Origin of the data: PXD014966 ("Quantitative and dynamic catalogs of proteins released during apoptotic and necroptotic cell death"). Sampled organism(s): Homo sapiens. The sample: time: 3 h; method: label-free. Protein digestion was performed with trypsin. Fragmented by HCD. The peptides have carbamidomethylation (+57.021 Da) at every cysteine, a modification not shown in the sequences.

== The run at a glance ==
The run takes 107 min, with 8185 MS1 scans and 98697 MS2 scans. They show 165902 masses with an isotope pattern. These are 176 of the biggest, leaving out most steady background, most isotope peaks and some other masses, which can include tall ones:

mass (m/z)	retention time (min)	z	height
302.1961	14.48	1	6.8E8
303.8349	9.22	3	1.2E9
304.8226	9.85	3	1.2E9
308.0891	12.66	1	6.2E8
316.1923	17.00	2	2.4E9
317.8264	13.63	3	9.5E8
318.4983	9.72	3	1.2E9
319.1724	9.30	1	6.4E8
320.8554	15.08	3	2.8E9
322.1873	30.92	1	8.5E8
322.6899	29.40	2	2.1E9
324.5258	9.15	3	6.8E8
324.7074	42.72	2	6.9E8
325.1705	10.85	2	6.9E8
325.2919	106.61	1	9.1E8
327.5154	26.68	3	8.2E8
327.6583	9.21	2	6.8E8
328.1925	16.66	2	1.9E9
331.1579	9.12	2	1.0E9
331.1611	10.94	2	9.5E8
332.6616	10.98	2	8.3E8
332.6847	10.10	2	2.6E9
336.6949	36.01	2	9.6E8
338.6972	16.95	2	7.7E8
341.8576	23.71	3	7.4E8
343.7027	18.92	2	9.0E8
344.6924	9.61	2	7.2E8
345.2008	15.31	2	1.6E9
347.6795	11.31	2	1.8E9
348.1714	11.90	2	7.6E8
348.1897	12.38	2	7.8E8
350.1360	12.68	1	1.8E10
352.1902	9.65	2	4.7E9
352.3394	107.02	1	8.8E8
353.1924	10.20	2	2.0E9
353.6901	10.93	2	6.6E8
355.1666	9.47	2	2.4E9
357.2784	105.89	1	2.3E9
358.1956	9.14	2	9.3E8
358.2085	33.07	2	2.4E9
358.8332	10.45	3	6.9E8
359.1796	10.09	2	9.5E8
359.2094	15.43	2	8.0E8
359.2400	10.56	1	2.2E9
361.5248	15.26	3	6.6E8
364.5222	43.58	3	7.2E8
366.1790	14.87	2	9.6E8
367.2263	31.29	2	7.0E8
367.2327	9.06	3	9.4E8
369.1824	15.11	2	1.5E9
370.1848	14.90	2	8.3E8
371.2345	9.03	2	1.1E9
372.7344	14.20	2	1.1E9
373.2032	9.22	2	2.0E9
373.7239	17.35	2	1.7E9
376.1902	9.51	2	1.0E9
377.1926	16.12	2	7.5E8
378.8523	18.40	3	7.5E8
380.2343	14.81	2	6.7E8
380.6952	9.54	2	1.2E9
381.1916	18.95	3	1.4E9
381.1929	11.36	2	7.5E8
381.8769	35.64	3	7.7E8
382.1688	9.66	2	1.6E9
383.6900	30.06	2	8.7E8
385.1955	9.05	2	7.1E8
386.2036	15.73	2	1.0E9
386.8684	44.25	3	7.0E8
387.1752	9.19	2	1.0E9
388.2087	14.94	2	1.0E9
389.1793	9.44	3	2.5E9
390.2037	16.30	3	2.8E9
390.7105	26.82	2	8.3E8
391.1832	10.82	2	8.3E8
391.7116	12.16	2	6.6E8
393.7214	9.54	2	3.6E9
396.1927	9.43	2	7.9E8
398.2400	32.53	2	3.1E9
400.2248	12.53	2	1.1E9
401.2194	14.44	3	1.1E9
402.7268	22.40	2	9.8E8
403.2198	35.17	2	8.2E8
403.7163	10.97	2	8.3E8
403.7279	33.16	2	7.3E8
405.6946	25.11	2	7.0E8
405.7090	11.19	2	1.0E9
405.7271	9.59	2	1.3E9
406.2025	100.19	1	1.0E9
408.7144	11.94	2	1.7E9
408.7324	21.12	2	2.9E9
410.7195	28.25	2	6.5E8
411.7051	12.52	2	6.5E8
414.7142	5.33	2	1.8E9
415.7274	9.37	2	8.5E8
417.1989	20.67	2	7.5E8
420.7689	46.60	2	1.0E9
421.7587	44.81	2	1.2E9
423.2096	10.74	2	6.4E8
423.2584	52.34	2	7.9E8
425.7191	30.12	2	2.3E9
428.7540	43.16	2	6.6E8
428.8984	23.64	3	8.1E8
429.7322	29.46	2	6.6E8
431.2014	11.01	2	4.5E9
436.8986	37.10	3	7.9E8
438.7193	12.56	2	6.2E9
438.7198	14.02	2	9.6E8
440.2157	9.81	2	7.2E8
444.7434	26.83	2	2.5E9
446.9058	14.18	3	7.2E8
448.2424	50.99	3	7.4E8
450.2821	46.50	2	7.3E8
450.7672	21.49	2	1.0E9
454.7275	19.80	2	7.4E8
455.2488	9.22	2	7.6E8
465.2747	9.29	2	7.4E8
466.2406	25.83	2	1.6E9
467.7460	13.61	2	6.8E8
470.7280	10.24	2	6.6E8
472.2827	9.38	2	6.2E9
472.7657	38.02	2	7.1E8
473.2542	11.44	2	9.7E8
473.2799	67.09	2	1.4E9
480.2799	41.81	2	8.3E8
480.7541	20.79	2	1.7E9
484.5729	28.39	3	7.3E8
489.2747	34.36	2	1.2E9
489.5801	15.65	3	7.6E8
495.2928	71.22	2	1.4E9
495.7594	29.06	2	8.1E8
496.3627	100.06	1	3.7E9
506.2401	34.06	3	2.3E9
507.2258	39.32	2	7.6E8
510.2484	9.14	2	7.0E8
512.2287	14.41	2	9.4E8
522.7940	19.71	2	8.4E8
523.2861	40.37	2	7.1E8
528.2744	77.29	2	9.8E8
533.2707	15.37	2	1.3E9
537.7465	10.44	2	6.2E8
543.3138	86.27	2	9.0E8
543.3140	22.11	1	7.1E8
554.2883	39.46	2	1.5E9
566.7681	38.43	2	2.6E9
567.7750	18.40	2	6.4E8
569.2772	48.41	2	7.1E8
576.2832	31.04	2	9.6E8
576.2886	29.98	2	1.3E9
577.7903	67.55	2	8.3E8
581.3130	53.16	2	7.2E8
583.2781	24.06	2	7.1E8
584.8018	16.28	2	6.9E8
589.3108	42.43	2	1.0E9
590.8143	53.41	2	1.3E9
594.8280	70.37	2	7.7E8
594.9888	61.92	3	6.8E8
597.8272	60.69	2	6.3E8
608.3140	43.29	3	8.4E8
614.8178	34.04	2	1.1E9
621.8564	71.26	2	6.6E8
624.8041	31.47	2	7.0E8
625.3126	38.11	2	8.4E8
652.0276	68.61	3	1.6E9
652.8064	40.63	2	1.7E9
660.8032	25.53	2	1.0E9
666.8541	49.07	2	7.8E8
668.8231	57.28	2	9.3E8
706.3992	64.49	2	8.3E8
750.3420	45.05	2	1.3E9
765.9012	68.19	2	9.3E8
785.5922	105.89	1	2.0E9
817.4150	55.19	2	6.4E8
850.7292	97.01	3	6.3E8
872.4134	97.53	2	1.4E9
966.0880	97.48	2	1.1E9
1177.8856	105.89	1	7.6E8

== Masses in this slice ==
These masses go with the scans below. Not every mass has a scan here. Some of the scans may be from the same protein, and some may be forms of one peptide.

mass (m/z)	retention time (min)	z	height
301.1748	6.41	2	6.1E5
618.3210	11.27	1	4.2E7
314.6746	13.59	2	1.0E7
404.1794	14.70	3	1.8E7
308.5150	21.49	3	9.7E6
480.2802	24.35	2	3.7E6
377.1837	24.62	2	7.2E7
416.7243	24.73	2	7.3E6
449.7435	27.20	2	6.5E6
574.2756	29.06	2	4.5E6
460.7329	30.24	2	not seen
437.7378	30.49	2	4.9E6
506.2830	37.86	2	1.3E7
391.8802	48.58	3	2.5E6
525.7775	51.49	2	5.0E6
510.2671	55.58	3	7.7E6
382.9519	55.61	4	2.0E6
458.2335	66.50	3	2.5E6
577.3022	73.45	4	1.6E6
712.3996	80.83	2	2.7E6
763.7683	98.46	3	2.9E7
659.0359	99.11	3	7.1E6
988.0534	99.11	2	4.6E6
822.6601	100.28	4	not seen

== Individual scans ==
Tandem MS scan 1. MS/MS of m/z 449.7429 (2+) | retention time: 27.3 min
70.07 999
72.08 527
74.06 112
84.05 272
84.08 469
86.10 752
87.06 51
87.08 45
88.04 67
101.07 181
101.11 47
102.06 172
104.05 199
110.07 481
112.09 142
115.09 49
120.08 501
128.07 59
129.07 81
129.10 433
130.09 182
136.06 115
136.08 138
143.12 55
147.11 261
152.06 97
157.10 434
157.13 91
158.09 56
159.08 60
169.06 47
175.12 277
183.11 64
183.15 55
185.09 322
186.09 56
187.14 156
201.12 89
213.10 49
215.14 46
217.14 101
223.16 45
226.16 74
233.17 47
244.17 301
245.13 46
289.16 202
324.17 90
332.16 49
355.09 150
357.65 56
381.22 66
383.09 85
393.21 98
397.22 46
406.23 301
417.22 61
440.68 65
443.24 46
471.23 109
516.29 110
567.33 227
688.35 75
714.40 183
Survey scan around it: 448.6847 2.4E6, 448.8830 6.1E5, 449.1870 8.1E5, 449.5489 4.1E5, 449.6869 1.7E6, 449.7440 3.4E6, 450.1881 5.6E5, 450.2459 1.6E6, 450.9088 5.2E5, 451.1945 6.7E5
Plausible peptides:
1. SPFSVHPK, 0.99
Source protein: DNA primase small subunit (PRIM1, P49642)
Interpreted peaks: {"imm(P)": 70.07, "imm(V)": 72.08, "imm(F)": 120.08, "imm(H)": 110.07, "imm(K-NH3)": 84.08, "a2": 157.10, "y1-H2O": 129.10, "b2": 185.09, "y2": 244.17, "y7++": 406.23, "y1": 147.11, "y5": 567.33, "y6": 714.40, "y1-NH3": 130.09, "internal-FSVH": 471.23, "internal-PF-CO": 217.14, "internal-SVH": 324.17, "y2-H2O": 226.16, "y3": 381.22, "b3": 332.16, "imm(K)": 101.11, "internal-PF": 245.13, "y7-H2O++": 397.22}

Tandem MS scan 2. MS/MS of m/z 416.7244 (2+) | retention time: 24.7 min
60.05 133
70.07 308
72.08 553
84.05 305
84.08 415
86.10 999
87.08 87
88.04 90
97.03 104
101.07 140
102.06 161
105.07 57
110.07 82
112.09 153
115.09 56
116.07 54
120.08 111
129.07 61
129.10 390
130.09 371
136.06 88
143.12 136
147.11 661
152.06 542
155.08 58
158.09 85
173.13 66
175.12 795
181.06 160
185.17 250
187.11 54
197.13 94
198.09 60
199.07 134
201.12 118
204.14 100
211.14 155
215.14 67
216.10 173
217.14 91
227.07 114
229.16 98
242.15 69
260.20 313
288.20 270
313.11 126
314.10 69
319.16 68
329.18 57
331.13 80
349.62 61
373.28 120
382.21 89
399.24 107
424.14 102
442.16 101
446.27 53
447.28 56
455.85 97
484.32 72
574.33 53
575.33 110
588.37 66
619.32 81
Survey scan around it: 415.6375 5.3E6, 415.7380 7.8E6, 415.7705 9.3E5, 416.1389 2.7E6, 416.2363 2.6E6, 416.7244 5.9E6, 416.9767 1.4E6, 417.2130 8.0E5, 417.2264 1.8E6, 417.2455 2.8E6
Plausible peptides:
1. EDSQILK, 0.95
Source protein: Structural maintenance of chromosomes flexible hinge domain-containing protein 1 (SMCHD1, A6NHR9)
Interpreted peaks: {"imm(L/I)": 86.10, "y1": 147.11, "imm(K-NH3)": 84.08, "y1-H2O": 129.10, "y1-NH3": 130.09, "y2": 260.20, "imm(E-H2O)": 84.05, "a1": 102.06, "imm(Q)": 101.07, "imm(S)": 60.05, "internal-DSQ-H2O": 313.11, "y3": 373.28, "b2-H2O": 227.07, "b4-H2O": 442.16, "imm(D)": 88.04, "internal-DSQ": 331.13, "y4-NH3": 484.32, "b3-H2O": 314.10, "y5": 588.37, "internal-SQI": 329.18}

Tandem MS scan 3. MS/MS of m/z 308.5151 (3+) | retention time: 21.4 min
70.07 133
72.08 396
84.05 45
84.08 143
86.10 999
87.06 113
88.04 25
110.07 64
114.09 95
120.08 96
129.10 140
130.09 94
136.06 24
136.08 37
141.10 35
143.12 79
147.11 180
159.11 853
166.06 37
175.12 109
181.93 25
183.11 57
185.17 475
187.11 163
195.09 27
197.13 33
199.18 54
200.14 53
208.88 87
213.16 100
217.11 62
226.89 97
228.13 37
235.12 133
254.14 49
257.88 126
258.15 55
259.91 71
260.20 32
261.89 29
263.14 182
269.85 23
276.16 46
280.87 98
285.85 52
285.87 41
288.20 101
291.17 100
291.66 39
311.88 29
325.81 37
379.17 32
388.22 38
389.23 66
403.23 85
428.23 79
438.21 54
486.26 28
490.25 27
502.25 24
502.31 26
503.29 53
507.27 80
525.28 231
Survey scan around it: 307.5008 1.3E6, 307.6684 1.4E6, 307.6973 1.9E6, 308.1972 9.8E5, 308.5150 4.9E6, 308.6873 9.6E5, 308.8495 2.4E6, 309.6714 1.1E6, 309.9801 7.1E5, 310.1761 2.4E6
Plausible peptides:
1. SVLVPHGSK, 0.99
Source protein: 1,4-alpha-glucan-branching enzyme (GBE1, Q04446)
Interpreted peaks: {"imm(L/I)": 86.10, "a2": 159.11, "internal-VL-CO": 185.17, "imm(V)": 72.08, "y5": 525.28, "y5++": 263.14, "y1": 147.11, "b2": 187.11, "imm(K-NH3)": 84.08, "y1-H2O": 129.10, "internal-PH": 235.12, "imm(P)": 70.07, "internal-VL": 213.16, "y3": 291.17, "y1-NH3": 130.09, "y5-H2O": 507.27, "y4": 428.23, "imm(H)": 110.07, "y5-H2O++": 254.14, "internal-VP": 197.13, "internal-PHGS": 379.17, "internal-HG": 195.09}

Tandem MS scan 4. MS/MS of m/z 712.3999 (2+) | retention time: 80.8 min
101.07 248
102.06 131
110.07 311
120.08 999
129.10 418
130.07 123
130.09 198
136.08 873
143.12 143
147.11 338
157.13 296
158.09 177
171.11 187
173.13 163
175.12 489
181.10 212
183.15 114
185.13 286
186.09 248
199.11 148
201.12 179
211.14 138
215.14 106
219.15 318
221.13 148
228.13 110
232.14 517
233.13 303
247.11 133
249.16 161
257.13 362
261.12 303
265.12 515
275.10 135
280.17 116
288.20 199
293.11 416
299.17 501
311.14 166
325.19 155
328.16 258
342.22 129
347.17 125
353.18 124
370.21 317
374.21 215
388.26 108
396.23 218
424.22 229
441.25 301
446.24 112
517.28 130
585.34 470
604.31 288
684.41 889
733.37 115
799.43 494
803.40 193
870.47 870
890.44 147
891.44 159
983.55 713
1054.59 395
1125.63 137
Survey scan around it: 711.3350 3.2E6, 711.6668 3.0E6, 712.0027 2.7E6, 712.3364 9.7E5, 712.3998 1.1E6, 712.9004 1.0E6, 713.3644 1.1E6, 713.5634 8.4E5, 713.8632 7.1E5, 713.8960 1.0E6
Plausible peptides:
1. ALNAALADVPELAR, 0.99
Source protein: 1,4-alpha-glucan-branching enzyme (GBE1, Q04446)
Interpreted peaks: {"y6": 684.41, "y8": 870.47, "y9": 983.55, "b3": 299.17, "y7": 799.43, "y1": 175.12, "y5": 585.34, "y10": 1054.59, "internal-NAA": 257.13, "b4": 370.21, "b5": 441.25, "a2": 157.13, "b2": 185.13, "b5-NH3": 424.22, "y1-NH3": 158.09, "y11": 1125.63, "imm(E)": 102.06, "y3-NH3": 342.22, "b4-NH3": 353.18}

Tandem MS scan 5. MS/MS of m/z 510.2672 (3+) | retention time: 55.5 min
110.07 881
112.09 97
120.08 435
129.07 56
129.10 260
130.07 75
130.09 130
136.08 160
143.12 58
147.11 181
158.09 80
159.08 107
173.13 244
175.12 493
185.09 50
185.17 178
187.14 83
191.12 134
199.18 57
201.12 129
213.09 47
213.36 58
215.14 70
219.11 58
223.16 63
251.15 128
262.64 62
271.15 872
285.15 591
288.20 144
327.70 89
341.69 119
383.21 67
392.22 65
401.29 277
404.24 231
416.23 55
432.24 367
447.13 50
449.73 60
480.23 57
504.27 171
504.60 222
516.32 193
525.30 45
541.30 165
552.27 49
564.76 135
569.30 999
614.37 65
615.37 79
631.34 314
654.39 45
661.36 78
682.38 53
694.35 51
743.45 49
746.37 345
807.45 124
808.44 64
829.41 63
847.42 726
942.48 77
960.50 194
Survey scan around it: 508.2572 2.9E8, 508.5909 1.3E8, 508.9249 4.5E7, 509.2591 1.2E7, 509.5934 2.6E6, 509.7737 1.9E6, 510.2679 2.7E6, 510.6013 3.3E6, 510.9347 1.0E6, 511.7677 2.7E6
Plausible peptides:
1. RQFHLTDDDLLR, 0.99
Source protein: 1,4-alpha-glucan-branching enzyme (GBE1, Q04446)
Interpreted peaks: {"b4": 569.30, "imm(H)": 110.07, "y7": 847.42, "b4++": 285.15, "y1": 175.12, "imm(F)": 120.08, "b3": 432.24, "y6": 746.37, "y5": 631.34, "y3": 401.29, "a3": 404.24, "parent-H2O+++ isotope": 504.60, "y8": 960.50, "y4": 516.32, "parent-H2O+++": 504.27, "a4": 541.30, "y2": 288.20, "b9++": 564.76, "internal-HL": 251.15, "b5++": 341.69, "imm(R-NH3)": 112.09, "internal-LT-CO": 187.14, "y1-NH3": 158.09, "internal-LT": 215.14, "b6-H2O++": 383.21, "b6++": 392.22, "y7-H2O": 829.41, "internal-HL-CO": 223.16, "b7++": 449.73, "b5": 682.38, "internal-TDDD": 447.13, "b4-NH3": 552.27, "a5": 654.39}

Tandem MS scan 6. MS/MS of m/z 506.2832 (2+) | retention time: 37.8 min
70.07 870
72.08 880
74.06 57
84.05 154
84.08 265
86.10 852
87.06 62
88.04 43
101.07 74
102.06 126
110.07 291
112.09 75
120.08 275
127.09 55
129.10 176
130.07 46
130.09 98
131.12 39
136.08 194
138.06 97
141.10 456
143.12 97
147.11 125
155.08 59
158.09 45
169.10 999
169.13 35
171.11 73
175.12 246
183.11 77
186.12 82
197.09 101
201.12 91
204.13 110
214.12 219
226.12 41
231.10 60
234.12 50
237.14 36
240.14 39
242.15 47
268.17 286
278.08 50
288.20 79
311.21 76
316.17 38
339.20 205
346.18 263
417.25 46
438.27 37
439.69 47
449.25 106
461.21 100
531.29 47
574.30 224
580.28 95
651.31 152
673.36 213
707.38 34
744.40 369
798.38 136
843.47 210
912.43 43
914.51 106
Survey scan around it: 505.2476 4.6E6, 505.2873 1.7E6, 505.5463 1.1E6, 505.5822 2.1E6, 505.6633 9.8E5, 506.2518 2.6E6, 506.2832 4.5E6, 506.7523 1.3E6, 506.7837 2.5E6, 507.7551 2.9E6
Plausible peptides:
1. PAVAVIDNGR, 0.99
Source protein: Structural maintenance of chromosomes flexible hinge domain-containing protein 1 (SMCHD1, A6NHR9)
Interpreted peaks: {"b2": 169.10, "imm(V)": 72.08, "imm(P)": 70.07, "imm(L/I)": 86.10, "a2": 141.10, "y7": 744.40, "b3": 268.17, "y3": 346.18, "y1": 175.12, "y5": 574.30, "y6": 673.36, "y8": 843.47, "b4": 339.20, "y9-NH3++": 449.25, "y9": 914.51, "y4": 461.21, "internal-AV-CO": 143.12, "a4": 311.21, "imm(R-NH3)": 112.09, "internal-AV": 171.11, "imm(N)": 87.06, "internal-AVA": 242.15, "y1-NH3": 158.09, "imm(D)": 88.04, "b5": 438.27}

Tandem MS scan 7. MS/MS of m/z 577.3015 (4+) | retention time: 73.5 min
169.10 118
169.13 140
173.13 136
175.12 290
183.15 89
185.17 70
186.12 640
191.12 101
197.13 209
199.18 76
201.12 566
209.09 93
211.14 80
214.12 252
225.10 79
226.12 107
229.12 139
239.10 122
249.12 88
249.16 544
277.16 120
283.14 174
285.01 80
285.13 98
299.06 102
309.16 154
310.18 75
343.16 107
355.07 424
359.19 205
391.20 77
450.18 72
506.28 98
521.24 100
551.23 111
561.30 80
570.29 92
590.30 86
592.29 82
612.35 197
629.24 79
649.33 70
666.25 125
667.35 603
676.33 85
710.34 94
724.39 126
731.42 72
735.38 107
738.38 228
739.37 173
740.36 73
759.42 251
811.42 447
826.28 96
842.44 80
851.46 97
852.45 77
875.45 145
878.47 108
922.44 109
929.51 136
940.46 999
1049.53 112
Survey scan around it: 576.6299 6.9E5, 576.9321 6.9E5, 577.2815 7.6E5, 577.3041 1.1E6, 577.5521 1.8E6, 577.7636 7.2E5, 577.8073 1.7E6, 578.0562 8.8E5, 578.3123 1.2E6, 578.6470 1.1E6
Plausible peptides:
1. LYFAQTLHIGSSHLAPPNPDK, 0.90
Source protein: Calcipressin-1 (RCAN1, P53805)
Interpreted peaks: {"y6": 667.35, "a2": 249.16, "b15-H2O++": 811.42, "y7": 738.38, "y3": 359.19, "internal-PPN": 309.16, "b2": 277.16, "y14++": 735.38, "internal-PPNPD": 521.24, "y8": 851.46, "y5": 570.29, "y16++": 842.44, "y6-H2O": 649.33}

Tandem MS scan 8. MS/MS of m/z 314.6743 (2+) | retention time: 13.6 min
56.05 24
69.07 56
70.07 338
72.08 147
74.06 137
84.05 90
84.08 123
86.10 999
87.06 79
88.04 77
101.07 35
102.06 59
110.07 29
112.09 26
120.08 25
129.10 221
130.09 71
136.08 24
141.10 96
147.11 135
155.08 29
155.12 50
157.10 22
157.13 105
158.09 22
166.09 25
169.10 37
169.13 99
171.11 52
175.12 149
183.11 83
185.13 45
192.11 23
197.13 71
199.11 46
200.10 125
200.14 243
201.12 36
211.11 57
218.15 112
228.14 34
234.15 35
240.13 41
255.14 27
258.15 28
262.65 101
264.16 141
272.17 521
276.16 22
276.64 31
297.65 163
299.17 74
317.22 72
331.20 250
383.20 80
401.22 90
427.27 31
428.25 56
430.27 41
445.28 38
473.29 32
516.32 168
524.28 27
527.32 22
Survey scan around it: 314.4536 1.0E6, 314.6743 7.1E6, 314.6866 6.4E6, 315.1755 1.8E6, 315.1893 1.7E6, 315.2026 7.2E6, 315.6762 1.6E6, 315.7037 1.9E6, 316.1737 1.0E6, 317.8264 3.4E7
Plausible peptides: not identified

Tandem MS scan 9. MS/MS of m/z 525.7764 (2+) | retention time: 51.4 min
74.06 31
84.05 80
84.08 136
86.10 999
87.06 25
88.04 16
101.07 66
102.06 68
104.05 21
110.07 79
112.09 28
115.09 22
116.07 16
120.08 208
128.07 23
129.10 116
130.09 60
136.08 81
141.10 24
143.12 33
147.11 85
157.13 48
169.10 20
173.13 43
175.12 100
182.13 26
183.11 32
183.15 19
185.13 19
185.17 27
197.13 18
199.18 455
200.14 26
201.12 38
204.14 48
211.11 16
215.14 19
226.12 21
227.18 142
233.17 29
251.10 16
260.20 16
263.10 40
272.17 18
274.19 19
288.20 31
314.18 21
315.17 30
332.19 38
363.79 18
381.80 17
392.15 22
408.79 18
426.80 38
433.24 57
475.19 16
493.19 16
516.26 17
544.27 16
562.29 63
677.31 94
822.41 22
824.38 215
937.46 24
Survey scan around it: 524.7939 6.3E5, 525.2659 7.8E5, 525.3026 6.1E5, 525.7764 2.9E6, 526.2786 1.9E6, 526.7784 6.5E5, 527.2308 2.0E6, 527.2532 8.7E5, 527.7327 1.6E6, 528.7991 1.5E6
Plausible peptides:
1. LLFDETQGK, 0.99
Source protein: Structural maintenance of chromosomes flexible hinge domain-containing protein 1 (SMCHD1, A6NHR9)
Interpreted peaks: {"imm(L/I)": 86.10, "a2": 199.18, "y7": 824.38, "imm(F)": 120.08, "b2": 227.18, "imm(K-NH3)": 84.08, "y1-H2O": 129.10, "y6": 677.31, "y1": 147.11, "imm(E-H2O)": 84.05, "imm(E)": 102.06, "imm(Q)": 101.07, "y5": 562.29, "y1-NH3": 130.09, "y4": 433.24, "y2": 204.14, "internal-FD": 263.10, "y3": 332.19, "imm(T)": 74.06, "y3-NH3": 315.17, "y8": 937.46, "internal-FDE": 392.15, "y3-H2O": 314.18, "imm(D)": 88.04, "internal-FDET": 493.19, "y5-H2O": 544.27}

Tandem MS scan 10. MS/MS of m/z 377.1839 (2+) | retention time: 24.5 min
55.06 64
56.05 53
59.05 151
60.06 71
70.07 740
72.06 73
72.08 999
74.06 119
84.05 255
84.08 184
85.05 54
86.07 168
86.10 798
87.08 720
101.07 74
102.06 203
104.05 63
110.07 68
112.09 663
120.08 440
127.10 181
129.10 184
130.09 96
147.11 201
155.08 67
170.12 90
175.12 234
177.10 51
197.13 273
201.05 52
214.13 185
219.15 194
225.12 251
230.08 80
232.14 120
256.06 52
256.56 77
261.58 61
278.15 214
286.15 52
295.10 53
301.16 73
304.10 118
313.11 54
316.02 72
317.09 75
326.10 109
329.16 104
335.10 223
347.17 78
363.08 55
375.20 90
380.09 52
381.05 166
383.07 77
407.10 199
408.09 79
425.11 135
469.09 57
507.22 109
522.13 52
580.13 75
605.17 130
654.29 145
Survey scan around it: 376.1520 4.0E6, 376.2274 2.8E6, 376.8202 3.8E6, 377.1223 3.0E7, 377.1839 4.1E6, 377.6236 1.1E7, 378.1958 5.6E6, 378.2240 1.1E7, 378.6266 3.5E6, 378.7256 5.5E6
Plausible peptides: no peptide assigned

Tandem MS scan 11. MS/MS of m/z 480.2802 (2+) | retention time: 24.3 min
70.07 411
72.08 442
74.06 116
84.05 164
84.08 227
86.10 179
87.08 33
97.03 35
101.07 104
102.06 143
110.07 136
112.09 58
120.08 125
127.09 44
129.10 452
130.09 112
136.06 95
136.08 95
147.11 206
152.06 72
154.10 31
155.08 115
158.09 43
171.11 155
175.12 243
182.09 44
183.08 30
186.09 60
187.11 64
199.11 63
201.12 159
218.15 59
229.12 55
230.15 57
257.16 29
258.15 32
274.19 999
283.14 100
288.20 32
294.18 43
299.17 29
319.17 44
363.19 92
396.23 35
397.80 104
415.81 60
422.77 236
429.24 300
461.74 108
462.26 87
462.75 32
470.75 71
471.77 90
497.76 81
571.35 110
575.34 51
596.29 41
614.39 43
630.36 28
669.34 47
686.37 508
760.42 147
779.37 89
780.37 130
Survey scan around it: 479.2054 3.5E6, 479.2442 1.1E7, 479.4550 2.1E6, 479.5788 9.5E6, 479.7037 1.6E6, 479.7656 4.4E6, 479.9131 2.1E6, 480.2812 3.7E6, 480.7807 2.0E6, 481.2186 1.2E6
Plausible peptides:
1. KAGQLVSEK, 0.99
Source protein: Nebulin-related-anchoring protein (NRAP, Q86VF7)
Interpreted peaks: {"y6-NH3": 686.37, "y1-H2O": 129.10, "imm(V)": 72.08, "imm(K-NH3)": 84.08, "y1": 147.11, "imm(L/I)": 86.10, "imm(E-H2O)": 84.05, "y7": 760.42, "imm(E)": 102.06, "y1-NH3": 130.09, "imm(Q)": 101.07, "y3": 363.19, "parent-NH3++": 471.77, "y4": 462.26, "y5": 575.34, "y2-H2O": 258.15, "internal-GQL": 299.17, "b3": 257.16}

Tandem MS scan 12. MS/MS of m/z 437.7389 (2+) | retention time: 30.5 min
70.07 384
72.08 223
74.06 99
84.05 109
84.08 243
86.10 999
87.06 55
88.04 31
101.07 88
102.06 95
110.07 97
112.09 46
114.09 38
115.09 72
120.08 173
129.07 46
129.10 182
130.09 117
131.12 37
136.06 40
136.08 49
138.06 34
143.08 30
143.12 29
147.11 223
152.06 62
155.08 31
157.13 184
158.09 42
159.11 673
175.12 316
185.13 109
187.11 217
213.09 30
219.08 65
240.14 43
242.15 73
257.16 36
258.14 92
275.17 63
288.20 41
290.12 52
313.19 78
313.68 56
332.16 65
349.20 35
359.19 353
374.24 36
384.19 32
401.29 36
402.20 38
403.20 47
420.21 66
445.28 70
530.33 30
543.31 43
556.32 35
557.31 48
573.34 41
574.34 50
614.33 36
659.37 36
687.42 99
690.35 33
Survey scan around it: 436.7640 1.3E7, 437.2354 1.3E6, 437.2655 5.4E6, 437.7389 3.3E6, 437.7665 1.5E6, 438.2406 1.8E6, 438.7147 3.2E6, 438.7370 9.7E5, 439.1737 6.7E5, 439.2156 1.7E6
Plausible peptides:
1. LAM[+15.9949]AIPDK, 0.99
Source protein: 1,4-alpha-glucan-branching enzyme (GBE1, Q04446)
Interpreted peaks: {"imm(L/I)": 86.10, "imm(P)": 70.07, "y3": 359.19, "imm(K-NH3)": 84.08, "y1": 147.11, "a2": 157.13, "y1-H2O": 129.10, "y1-NH3": 130.09, "b2": 185.13, "b3": 332.16, "internal-AM[+15.9949]A": 290.12, "b4": 403.20, "y5": 543.31, "y6": 690.35, "imm(D)": 88.04}

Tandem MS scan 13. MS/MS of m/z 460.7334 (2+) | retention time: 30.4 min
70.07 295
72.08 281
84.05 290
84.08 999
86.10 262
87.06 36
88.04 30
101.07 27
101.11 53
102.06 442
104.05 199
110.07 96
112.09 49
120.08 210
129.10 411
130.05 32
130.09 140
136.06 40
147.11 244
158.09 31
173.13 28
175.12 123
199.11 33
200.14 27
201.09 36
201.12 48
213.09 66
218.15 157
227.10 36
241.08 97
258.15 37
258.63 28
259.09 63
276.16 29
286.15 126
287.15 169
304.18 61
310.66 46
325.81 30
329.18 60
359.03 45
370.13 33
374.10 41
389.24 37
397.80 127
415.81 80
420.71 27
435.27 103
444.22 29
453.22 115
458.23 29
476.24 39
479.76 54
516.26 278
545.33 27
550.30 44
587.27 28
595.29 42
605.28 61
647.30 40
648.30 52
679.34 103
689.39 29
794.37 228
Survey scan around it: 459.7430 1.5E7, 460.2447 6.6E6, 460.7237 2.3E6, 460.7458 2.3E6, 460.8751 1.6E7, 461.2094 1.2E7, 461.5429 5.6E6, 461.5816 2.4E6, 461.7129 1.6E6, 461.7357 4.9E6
Plausible peptides:
1. TLTEEEAK, 0.90
Source protein: Protein furry homolog (FRY, Q5TBA9)
Interpreted peaks: {"imm(K-NH3)": 84.08, "imm(E)": 102.06, "y1-H2O": 129.10, "imm(E-H2O)": 84.05, "imm(L/I)": 86.10, "y1": 147.11, "y2": 218.15, "y1-NH3": 130.09, "y5": 605.28, "y3-H2O": 329.18, "imm(K)": 101.11, "y2-NH3": 201.12, "y4": 476.24, "y4-H2O": 458.23, "y5-H2O": 587.27, "y2-H2O": 200.14}

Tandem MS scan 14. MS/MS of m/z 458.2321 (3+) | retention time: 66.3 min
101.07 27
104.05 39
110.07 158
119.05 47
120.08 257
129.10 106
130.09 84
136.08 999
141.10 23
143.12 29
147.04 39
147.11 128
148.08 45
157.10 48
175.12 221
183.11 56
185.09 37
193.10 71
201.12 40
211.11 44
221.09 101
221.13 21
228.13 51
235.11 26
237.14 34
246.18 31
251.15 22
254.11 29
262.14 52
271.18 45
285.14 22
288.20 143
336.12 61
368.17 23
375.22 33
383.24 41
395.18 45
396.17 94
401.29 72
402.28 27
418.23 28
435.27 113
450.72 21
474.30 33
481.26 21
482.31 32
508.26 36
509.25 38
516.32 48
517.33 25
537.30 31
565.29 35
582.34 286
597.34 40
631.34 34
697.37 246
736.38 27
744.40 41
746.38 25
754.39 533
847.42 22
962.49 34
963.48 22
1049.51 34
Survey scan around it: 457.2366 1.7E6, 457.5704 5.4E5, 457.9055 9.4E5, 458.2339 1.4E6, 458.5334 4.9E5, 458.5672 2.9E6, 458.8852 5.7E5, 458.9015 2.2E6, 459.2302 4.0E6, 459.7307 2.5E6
Relative to scan 5, the neutral mass is about 156.11 Da lighter. Recurring here: that scan's y1, y2, y3, y4, y5, y6 and y7.
Plausible peptides:
1. QFHLTDDDLLR, 0.99
Source protein: 1,4-alpha-glucan-branching enzyme (GBE1, Q04446)
Interpreted peaks: {"imm(F)": 120.08, "y1": 175.12, "imm(H)": 110.07, "y2": 288.20, "b3-NH3": 396.17, "y3": 401.29, "y4": 516.32, "y2-NH3": 271.18, "b3-H2O": 395.18, "b4-NH3": 509.25, "y5": 631.34, "a1": 101.07, "y6": 746.38, "y7": 847.42}
Probable co-eluting peptide: YGDFFIR [z=2] - b2 221.09, b3 336.12, y3 435.27, y4 582.34, y5 697.37, y6 754.39

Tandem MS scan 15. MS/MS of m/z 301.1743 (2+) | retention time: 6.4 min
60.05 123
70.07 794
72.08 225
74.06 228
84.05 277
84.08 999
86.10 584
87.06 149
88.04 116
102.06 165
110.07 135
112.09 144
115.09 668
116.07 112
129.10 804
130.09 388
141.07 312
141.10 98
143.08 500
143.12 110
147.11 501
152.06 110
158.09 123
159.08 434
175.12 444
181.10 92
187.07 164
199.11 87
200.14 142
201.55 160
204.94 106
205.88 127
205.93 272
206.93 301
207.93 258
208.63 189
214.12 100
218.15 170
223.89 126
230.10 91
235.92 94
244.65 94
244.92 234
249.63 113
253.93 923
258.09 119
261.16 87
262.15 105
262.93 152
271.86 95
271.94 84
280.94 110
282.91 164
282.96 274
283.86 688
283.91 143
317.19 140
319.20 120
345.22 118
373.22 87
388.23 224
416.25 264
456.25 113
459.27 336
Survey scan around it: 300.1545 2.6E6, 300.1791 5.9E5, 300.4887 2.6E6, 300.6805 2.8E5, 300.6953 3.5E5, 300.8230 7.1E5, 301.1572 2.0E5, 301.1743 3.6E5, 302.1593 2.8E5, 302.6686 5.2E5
Plausible peptides:
1. AAAAAAR, 0.85
Source protein: AT-rich interactive domain-containing protein 1B (ARID1B, Q8NFD5) (or a close relative)
Interpreted peaks: {"a2": 115.09, "b2": 143.08, "y1": 175.12, "y5": 459.27, "y4": 388.23, "imm(R-NH3)": 112.09, "y3": 317.19, "y1-NH3": 158.09, "b3": 214.12}

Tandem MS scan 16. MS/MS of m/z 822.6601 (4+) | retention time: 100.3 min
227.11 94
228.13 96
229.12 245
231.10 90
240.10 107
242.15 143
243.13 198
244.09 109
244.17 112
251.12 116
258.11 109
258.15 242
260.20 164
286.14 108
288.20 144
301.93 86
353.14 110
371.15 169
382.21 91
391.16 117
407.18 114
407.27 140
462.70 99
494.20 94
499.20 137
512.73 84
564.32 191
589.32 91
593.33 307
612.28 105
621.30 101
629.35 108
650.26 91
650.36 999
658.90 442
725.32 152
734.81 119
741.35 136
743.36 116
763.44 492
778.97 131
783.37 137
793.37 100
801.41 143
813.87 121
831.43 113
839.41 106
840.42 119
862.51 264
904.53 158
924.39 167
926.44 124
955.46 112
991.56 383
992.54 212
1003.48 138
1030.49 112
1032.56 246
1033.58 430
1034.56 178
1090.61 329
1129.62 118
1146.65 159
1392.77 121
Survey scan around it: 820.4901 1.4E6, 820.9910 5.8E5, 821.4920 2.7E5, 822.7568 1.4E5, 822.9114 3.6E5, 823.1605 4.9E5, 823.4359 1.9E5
Plausible peptides:
1. MFQSTAGSGGVQEDALM[+15.9949]AVSTLVEVLGGEFLK, 0.90
Source protein: Importin subunit beta-1 (KPNB1, Q14974)
Interpreted peaks: {"y6": 650.36, "y7": 763.44, "y9": 991.56, "y10": 1090.61, "y5": 593.33, "y8": 862.51, "internal-AVS": 258.15, "b10": 924.39, "y2": 260.20, "y3": 407.27, "internal-GGEF": 391.16, "a2": 251.12, "b3": 407.18, "internal-GGE": 244.09, "internal-LGG": 228.13, "b4": 494.20}

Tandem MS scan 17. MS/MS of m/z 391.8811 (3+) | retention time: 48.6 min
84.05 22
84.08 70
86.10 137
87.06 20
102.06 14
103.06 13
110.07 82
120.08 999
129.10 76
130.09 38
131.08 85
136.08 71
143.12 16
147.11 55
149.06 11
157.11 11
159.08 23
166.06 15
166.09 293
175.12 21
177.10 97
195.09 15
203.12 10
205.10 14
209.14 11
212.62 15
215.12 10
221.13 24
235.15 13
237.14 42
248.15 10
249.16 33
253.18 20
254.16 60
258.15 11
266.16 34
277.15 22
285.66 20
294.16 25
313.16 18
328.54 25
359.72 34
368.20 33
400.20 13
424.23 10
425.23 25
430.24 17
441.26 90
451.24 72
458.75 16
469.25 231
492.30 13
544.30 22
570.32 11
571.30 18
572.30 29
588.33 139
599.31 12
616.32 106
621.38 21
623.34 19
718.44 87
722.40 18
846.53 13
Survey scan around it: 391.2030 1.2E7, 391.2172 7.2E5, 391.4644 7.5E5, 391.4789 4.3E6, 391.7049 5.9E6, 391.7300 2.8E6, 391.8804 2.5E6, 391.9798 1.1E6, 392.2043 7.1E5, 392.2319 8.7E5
Plausible peptides:
1. SAVGHVFSLEK, 0.99
Source protein: Protein virilizer homolog (VIRMA, Q69YN4)
Interpreted peaks: {"imm(F)": 120.08, "imm(L/I)": 86.10, "a2": 131.08, "imm(H)": 110.07, "y1-H2O": 129.10, "imm(K-NH3)": 84.08, "y1": 147.11, "internal-HV": 237.14, "y1-NH3": 130.09, "internal-VGH": 294.16, "b2": 159.08, "imm(E-H2O)": 84.05, "y5": 623.34, "y6": 722.40, "y7++": 430.24, "y8++": 458.75, "internal-GH": 195.09, "imm(E)": 102.06, "internal-HV-CO": 209.14, "b3": 258.15}

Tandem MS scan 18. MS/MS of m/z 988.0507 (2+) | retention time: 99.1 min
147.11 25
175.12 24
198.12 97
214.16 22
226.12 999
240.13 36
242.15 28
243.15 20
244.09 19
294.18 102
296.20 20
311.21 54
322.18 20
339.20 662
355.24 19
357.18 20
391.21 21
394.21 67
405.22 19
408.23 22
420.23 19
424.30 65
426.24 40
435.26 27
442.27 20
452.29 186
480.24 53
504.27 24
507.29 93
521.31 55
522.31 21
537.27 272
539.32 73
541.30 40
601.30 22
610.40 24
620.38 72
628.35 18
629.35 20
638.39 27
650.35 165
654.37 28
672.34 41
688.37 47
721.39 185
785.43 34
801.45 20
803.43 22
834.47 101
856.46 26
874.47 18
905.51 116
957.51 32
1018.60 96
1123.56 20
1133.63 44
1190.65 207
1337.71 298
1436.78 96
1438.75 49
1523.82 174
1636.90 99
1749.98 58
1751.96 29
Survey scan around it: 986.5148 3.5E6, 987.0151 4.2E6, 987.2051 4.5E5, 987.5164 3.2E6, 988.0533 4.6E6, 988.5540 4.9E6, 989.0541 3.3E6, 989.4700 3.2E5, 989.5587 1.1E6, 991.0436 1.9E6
Plausible peptides:
1. PQILSVFGDIALAIGGEFK, 0.99
Source protein: Importin subunit beta-1 (KPNB1, Q14974)
Interpreted peaks: {"b2": 226.12, "b3": 339.20, "y13": 1337.71, "y5": 537.27, "y12": 1190.65, "b4": 452.29, "y7": 721.39, "y15": 1523.82, "y6": 650.35, "y9": 905.51, "y2": 294.18, "y8": 834.47, "y16": 1636.90, "a2": 198.12, "y10": 1018.60, "y14": 1436.78, "b5": 539.32, "b6-H2O": 620.38, "a4": 424.30, "y17": 1749.98, "b5-H2O": 521.31, "a3": 311.21, "y4": 480.24, "y11": 1133.63, "b9": 957.51, "internal-QI": 242.15, "b4-NH3": 435.26, "b6": 638.39, "y1": 147.11, "a6": 610.40, "internal-QI-CO": 214.16, "internal-GDIA": 357.18, "b3-NH3": 322.18, "y3-H2O": 405.22, "internal-GGE": 244.09, "internal-QIL": 355.24}

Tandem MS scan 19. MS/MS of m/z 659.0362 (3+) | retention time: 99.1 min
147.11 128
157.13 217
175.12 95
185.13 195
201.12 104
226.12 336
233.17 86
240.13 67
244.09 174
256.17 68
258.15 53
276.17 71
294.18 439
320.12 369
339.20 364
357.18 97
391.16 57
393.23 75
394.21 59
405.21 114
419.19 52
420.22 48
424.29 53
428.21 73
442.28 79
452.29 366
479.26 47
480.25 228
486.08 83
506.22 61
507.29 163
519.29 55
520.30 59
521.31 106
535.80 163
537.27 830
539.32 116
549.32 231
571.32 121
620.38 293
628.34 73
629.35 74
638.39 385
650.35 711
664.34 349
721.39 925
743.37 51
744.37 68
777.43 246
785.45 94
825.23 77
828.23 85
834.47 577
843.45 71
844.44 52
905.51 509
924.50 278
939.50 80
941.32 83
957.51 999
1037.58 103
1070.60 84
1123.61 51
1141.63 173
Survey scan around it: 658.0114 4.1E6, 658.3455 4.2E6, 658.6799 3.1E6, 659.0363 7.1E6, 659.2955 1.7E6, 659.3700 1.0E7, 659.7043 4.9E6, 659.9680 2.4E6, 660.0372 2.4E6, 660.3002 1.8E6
The same neutral mass as scan 18, in a different charge state and at about the same time. Recurring here: scan 18's y1, y2, y4, y5, y6, y7, y8 and y9.
Plausible peptides:
1. PQILSVFGDIALAIGGEFK, 0.99
Source protein: Importin subunit beta-1 (KPNB1, Q14974)
Interpreted peaks: {"b9": 957.51, "y7": 721.39, "y5": 537.27, "y6": 650.35, "y8": 834.47, "y9": 905.51, "y2": 294.18, "b6": 638.39, "internal-FGD": 320.12, "b4": 452.29, "b3": 339.20, "b2": 226.12, "b6-H2O": 620.38, "y4": 480.25, "internal-IA-CO": 157.13, "internal-IA": 185.13, "internal-GGE": 244.09, "b11": 1141.63, "y1": 147.11, "b5": 539.32, "y3-H2O": 405.21, "b5-H2O": 521.31, "internal-LS": 201.12, "internal-GDIA": 357.18, "b7": 785.45, "b10": 1070.60, "b9-H2O": 939.50, "y2-H2O": 276.17, "internal-ALA": 256.17, "a4": 424.29, "internal-VFGD": 419.19}

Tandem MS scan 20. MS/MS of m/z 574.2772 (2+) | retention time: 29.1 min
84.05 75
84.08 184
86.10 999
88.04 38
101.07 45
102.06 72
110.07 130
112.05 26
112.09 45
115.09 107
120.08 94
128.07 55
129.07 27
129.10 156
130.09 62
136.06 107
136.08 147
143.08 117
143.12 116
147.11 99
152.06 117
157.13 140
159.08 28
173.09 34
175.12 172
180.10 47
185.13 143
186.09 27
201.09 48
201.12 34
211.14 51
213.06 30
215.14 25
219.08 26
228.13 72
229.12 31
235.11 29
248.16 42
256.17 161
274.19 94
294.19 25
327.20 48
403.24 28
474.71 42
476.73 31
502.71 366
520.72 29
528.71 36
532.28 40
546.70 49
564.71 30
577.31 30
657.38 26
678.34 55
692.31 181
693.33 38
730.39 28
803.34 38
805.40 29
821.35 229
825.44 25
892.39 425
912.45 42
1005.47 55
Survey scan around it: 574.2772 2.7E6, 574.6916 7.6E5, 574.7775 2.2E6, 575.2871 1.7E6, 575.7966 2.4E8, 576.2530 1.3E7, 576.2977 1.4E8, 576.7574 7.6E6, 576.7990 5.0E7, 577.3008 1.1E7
Plausible peptides:
1. AAIAECEEVR, 0.99
Source protein: DNA-directed RNA polymerase II subunit GRINL1A (POLR2M, P0CAP2)
Interpreted peaks: {"imm(L/I)": 86.10, "y7": 892.39, "y6": 821.35, "y5": 692.31, "y1": 175.12, "b3": 256.17, "internal-AI": 185.13, "internal-AI-CO": 157.13, "b2": 143.08, "a2": 115.09, "y2": 274.19, "imm(E-H2O)": 84.05, "imm(E)": 102.06, "y8": 1005.47, "internal-AE": 201.09, "b4": 327.20, "imm(R-NH3)": 112.09, "y4": 532.28, "y6-H2O": 803.34, "internal-EV-CO": 201.12, "internal-AE-CO": 173.09, "internal-EV": 229.12}

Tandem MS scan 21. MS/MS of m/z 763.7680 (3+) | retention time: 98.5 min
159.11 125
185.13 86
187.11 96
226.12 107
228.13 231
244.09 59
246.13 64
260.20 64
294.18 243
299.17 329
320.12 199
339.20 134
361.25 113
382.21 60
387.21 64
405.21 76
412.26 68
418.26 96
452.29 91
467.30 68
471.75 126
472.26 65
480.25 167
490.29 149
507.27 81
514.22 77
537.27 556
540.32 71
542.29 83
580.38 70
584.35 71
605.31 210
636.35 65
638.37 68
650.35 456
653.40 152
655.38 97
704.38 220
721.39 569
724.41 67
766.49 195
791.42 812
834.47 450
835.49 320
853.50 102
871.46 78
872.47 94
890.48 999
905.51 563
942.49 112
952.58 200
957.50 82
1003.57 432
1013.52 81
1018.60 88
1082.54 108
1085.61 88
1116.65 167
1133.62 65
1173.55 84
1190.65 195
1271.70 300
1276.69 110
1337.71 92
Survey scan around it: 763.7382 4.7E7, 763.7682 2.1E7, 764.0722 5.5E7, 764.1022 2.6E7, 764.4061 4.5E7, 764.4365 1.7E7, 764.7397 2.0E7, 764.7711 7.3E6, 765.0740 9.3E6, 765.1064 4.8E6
Compared with scan 18, this peptide measures about 314.20 Da heavier. Recurring here: scan 18's y6, y7, y8, y9, y10, y11, y12 and y13. Shifted by that mass: scan 18's b3 to 653.40 (b6 here), b4 to 766.49 (b7 here), b6 to 952.58 (b9 here), b9 to 1271.70 (b12 here).
Plausible peptides:
1. SVKPQILSVFGDIALAIGGEFK, 0.99
Source protein: Importin subunit beta-1 (KPNB1, Q14974)
Interpreted peaks: {"y7": 721.39, "y9": 905.51, "y5": 537.27, "y6": 650.35, "y8": 834.47, "internal-AIGG": 299.17, "b12": 1271.70, "y2": 294.18, "internal-IGG": 228.13, "b9": 952.58, "internal-FGD": 320.12, "b7": 766.49, "y12": 1190.65, "y4": 480.25, "b6": 653.40, "internal-PQI": 339.20, "a2": 159.11, "internal-PQ": 226.12, "b8-H2O++": 418.26, "b2": 187.11, "y13": 1337.71, "internal-PQIL": 452.29, "y10": 1018.60, "internal-IA": 185.13, "y3-H2O": 405.21, "b4": 412.26, "internal-KPQI": 467.30, "y11": 1133.62, "b12++": 636.35, "internal-GGE": 244.09}

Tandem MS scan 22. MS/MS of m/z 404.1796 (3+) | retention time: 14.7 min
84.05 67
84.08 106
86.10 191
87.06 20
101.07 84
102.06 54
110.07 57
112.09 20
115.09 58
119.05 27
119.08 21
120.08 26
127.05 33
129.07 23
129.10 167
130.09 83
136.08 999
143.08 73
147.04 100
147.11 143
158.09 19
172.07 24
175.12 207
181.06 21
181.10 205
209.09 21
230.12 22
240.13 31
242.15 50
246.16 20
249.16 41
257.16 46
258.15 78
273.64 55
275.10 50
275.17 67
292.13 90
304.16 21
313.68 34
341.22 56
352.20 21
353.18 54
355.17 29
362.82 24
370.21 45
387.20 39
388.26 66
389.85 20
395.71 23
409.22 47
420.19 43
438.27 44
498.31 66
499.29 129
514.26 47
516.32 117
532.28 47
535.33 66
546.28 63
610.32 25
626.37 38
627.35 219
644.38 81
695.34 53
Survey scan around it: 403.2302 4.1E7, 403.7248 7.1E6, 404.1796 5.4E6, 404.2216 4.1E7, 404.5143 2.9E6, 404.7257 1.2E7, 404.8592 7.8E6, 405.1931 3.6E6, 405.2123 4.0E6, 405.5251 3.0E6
Plausible peptides:
1. GNNESYHYAR, 0.99
Source protein: 1,4-alpha-glucan-branching enzyme (GBE1, Q04446)
Interpreted peaks: {"imm(Y)": 136.08, "y1": 175.12, "imm(E-H2O)": 84.05, "y4": 546.28, "imm(H)": 110.07, "y4++": 273.64, "imm(E)": 102.06, "y3": 409.22, "y5++": 355.17, "b2": 172.07, "y2": 246.16, "imm(R-NH3)": 112.09, "imm(N)": 87.06, "y1-NH3": 158.09}

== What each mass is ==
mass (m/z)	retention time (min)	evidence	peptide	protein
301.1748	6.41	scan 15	AAAAAAR	ARID1B (or a close relative)
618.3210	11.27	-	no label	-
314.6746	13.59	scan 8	no label	-
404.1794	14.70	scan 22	GNNESYHYAR	GBE1
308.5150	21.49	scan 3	SVLVPHGSK	GBE1
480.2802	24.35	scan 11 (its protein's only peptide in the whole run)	KAGQLVSEK	NRAP (rests on one peptide)
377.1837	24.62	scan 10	no label	-
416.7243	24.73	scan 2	EDSQILK	SMCHD1
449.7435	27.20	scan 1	SPFSVHPK	PRIM1
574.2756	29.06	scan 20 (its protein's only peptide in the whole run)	AAIAECEEVR	POLR2M (rests on one peptide)
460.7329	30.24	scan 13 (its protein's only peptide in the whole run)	TLTEEEAK	FRY (rests on one peptide)
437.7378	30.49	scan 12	LAM[+15.9949]AIPDK	GBE1
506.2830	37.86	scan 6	PAVAVIDNGR	SMCHD1
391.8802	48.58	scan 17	SAVGHVFSLEK	VIRMA
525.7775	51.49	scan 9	LLFDETQGK	SMCHD1
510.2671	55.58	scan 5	RQFHLTDDDLLR	GBE1
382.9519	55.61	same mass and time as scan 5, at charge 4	RQFHLTDDDLLR	GBE1
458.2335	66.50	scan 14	QFHLTDDDLLR	GBE1
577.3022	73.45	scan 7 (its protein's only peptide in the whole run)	LYFAQTLHIGSSHLAPPNPDK	RCAN1 (rests on one peptide)
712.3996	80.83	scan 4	ALNAALADVPELAR	GBE1
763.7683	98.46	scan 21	SVKPQILSVFGDIALAIGGEFK	KPNB1
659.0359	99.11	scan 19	PQILSVFGDIALAIGGEFK	KPNB1
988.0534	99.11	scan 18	PQILSVFGDIALAIGGEFK	KPNB1
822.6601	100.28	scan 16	MFQSTAGSGGVQEDALM[+15.9949]AVSTLVEVLGGEFLK	KPNB1

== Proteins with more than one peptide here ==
- Scans 2, 6 and 9: 3 peptides of Structural maintenance of chromosomes flexible hinge domain-containing protein 1 (SMCHD1, A6NHR9). These scans cover residues 169-187 and 913-919 of its 2005 residues.
- Scans 3, 4, 5, 12, 14 and 22: 6 peptides of 1,4-alpha-glucan-branching enzyme (GBE1, Q04446). These scans cover residues 17-30, 133-141, 435-442 and 555-576 of its 702 residues.
- Scans 16, 18, 19 and 21: 3 peptides of Importin subunit beta-1 (KPNB1, Q14974). These scans cover residues 614-645 and 708-729 of its 876 residues.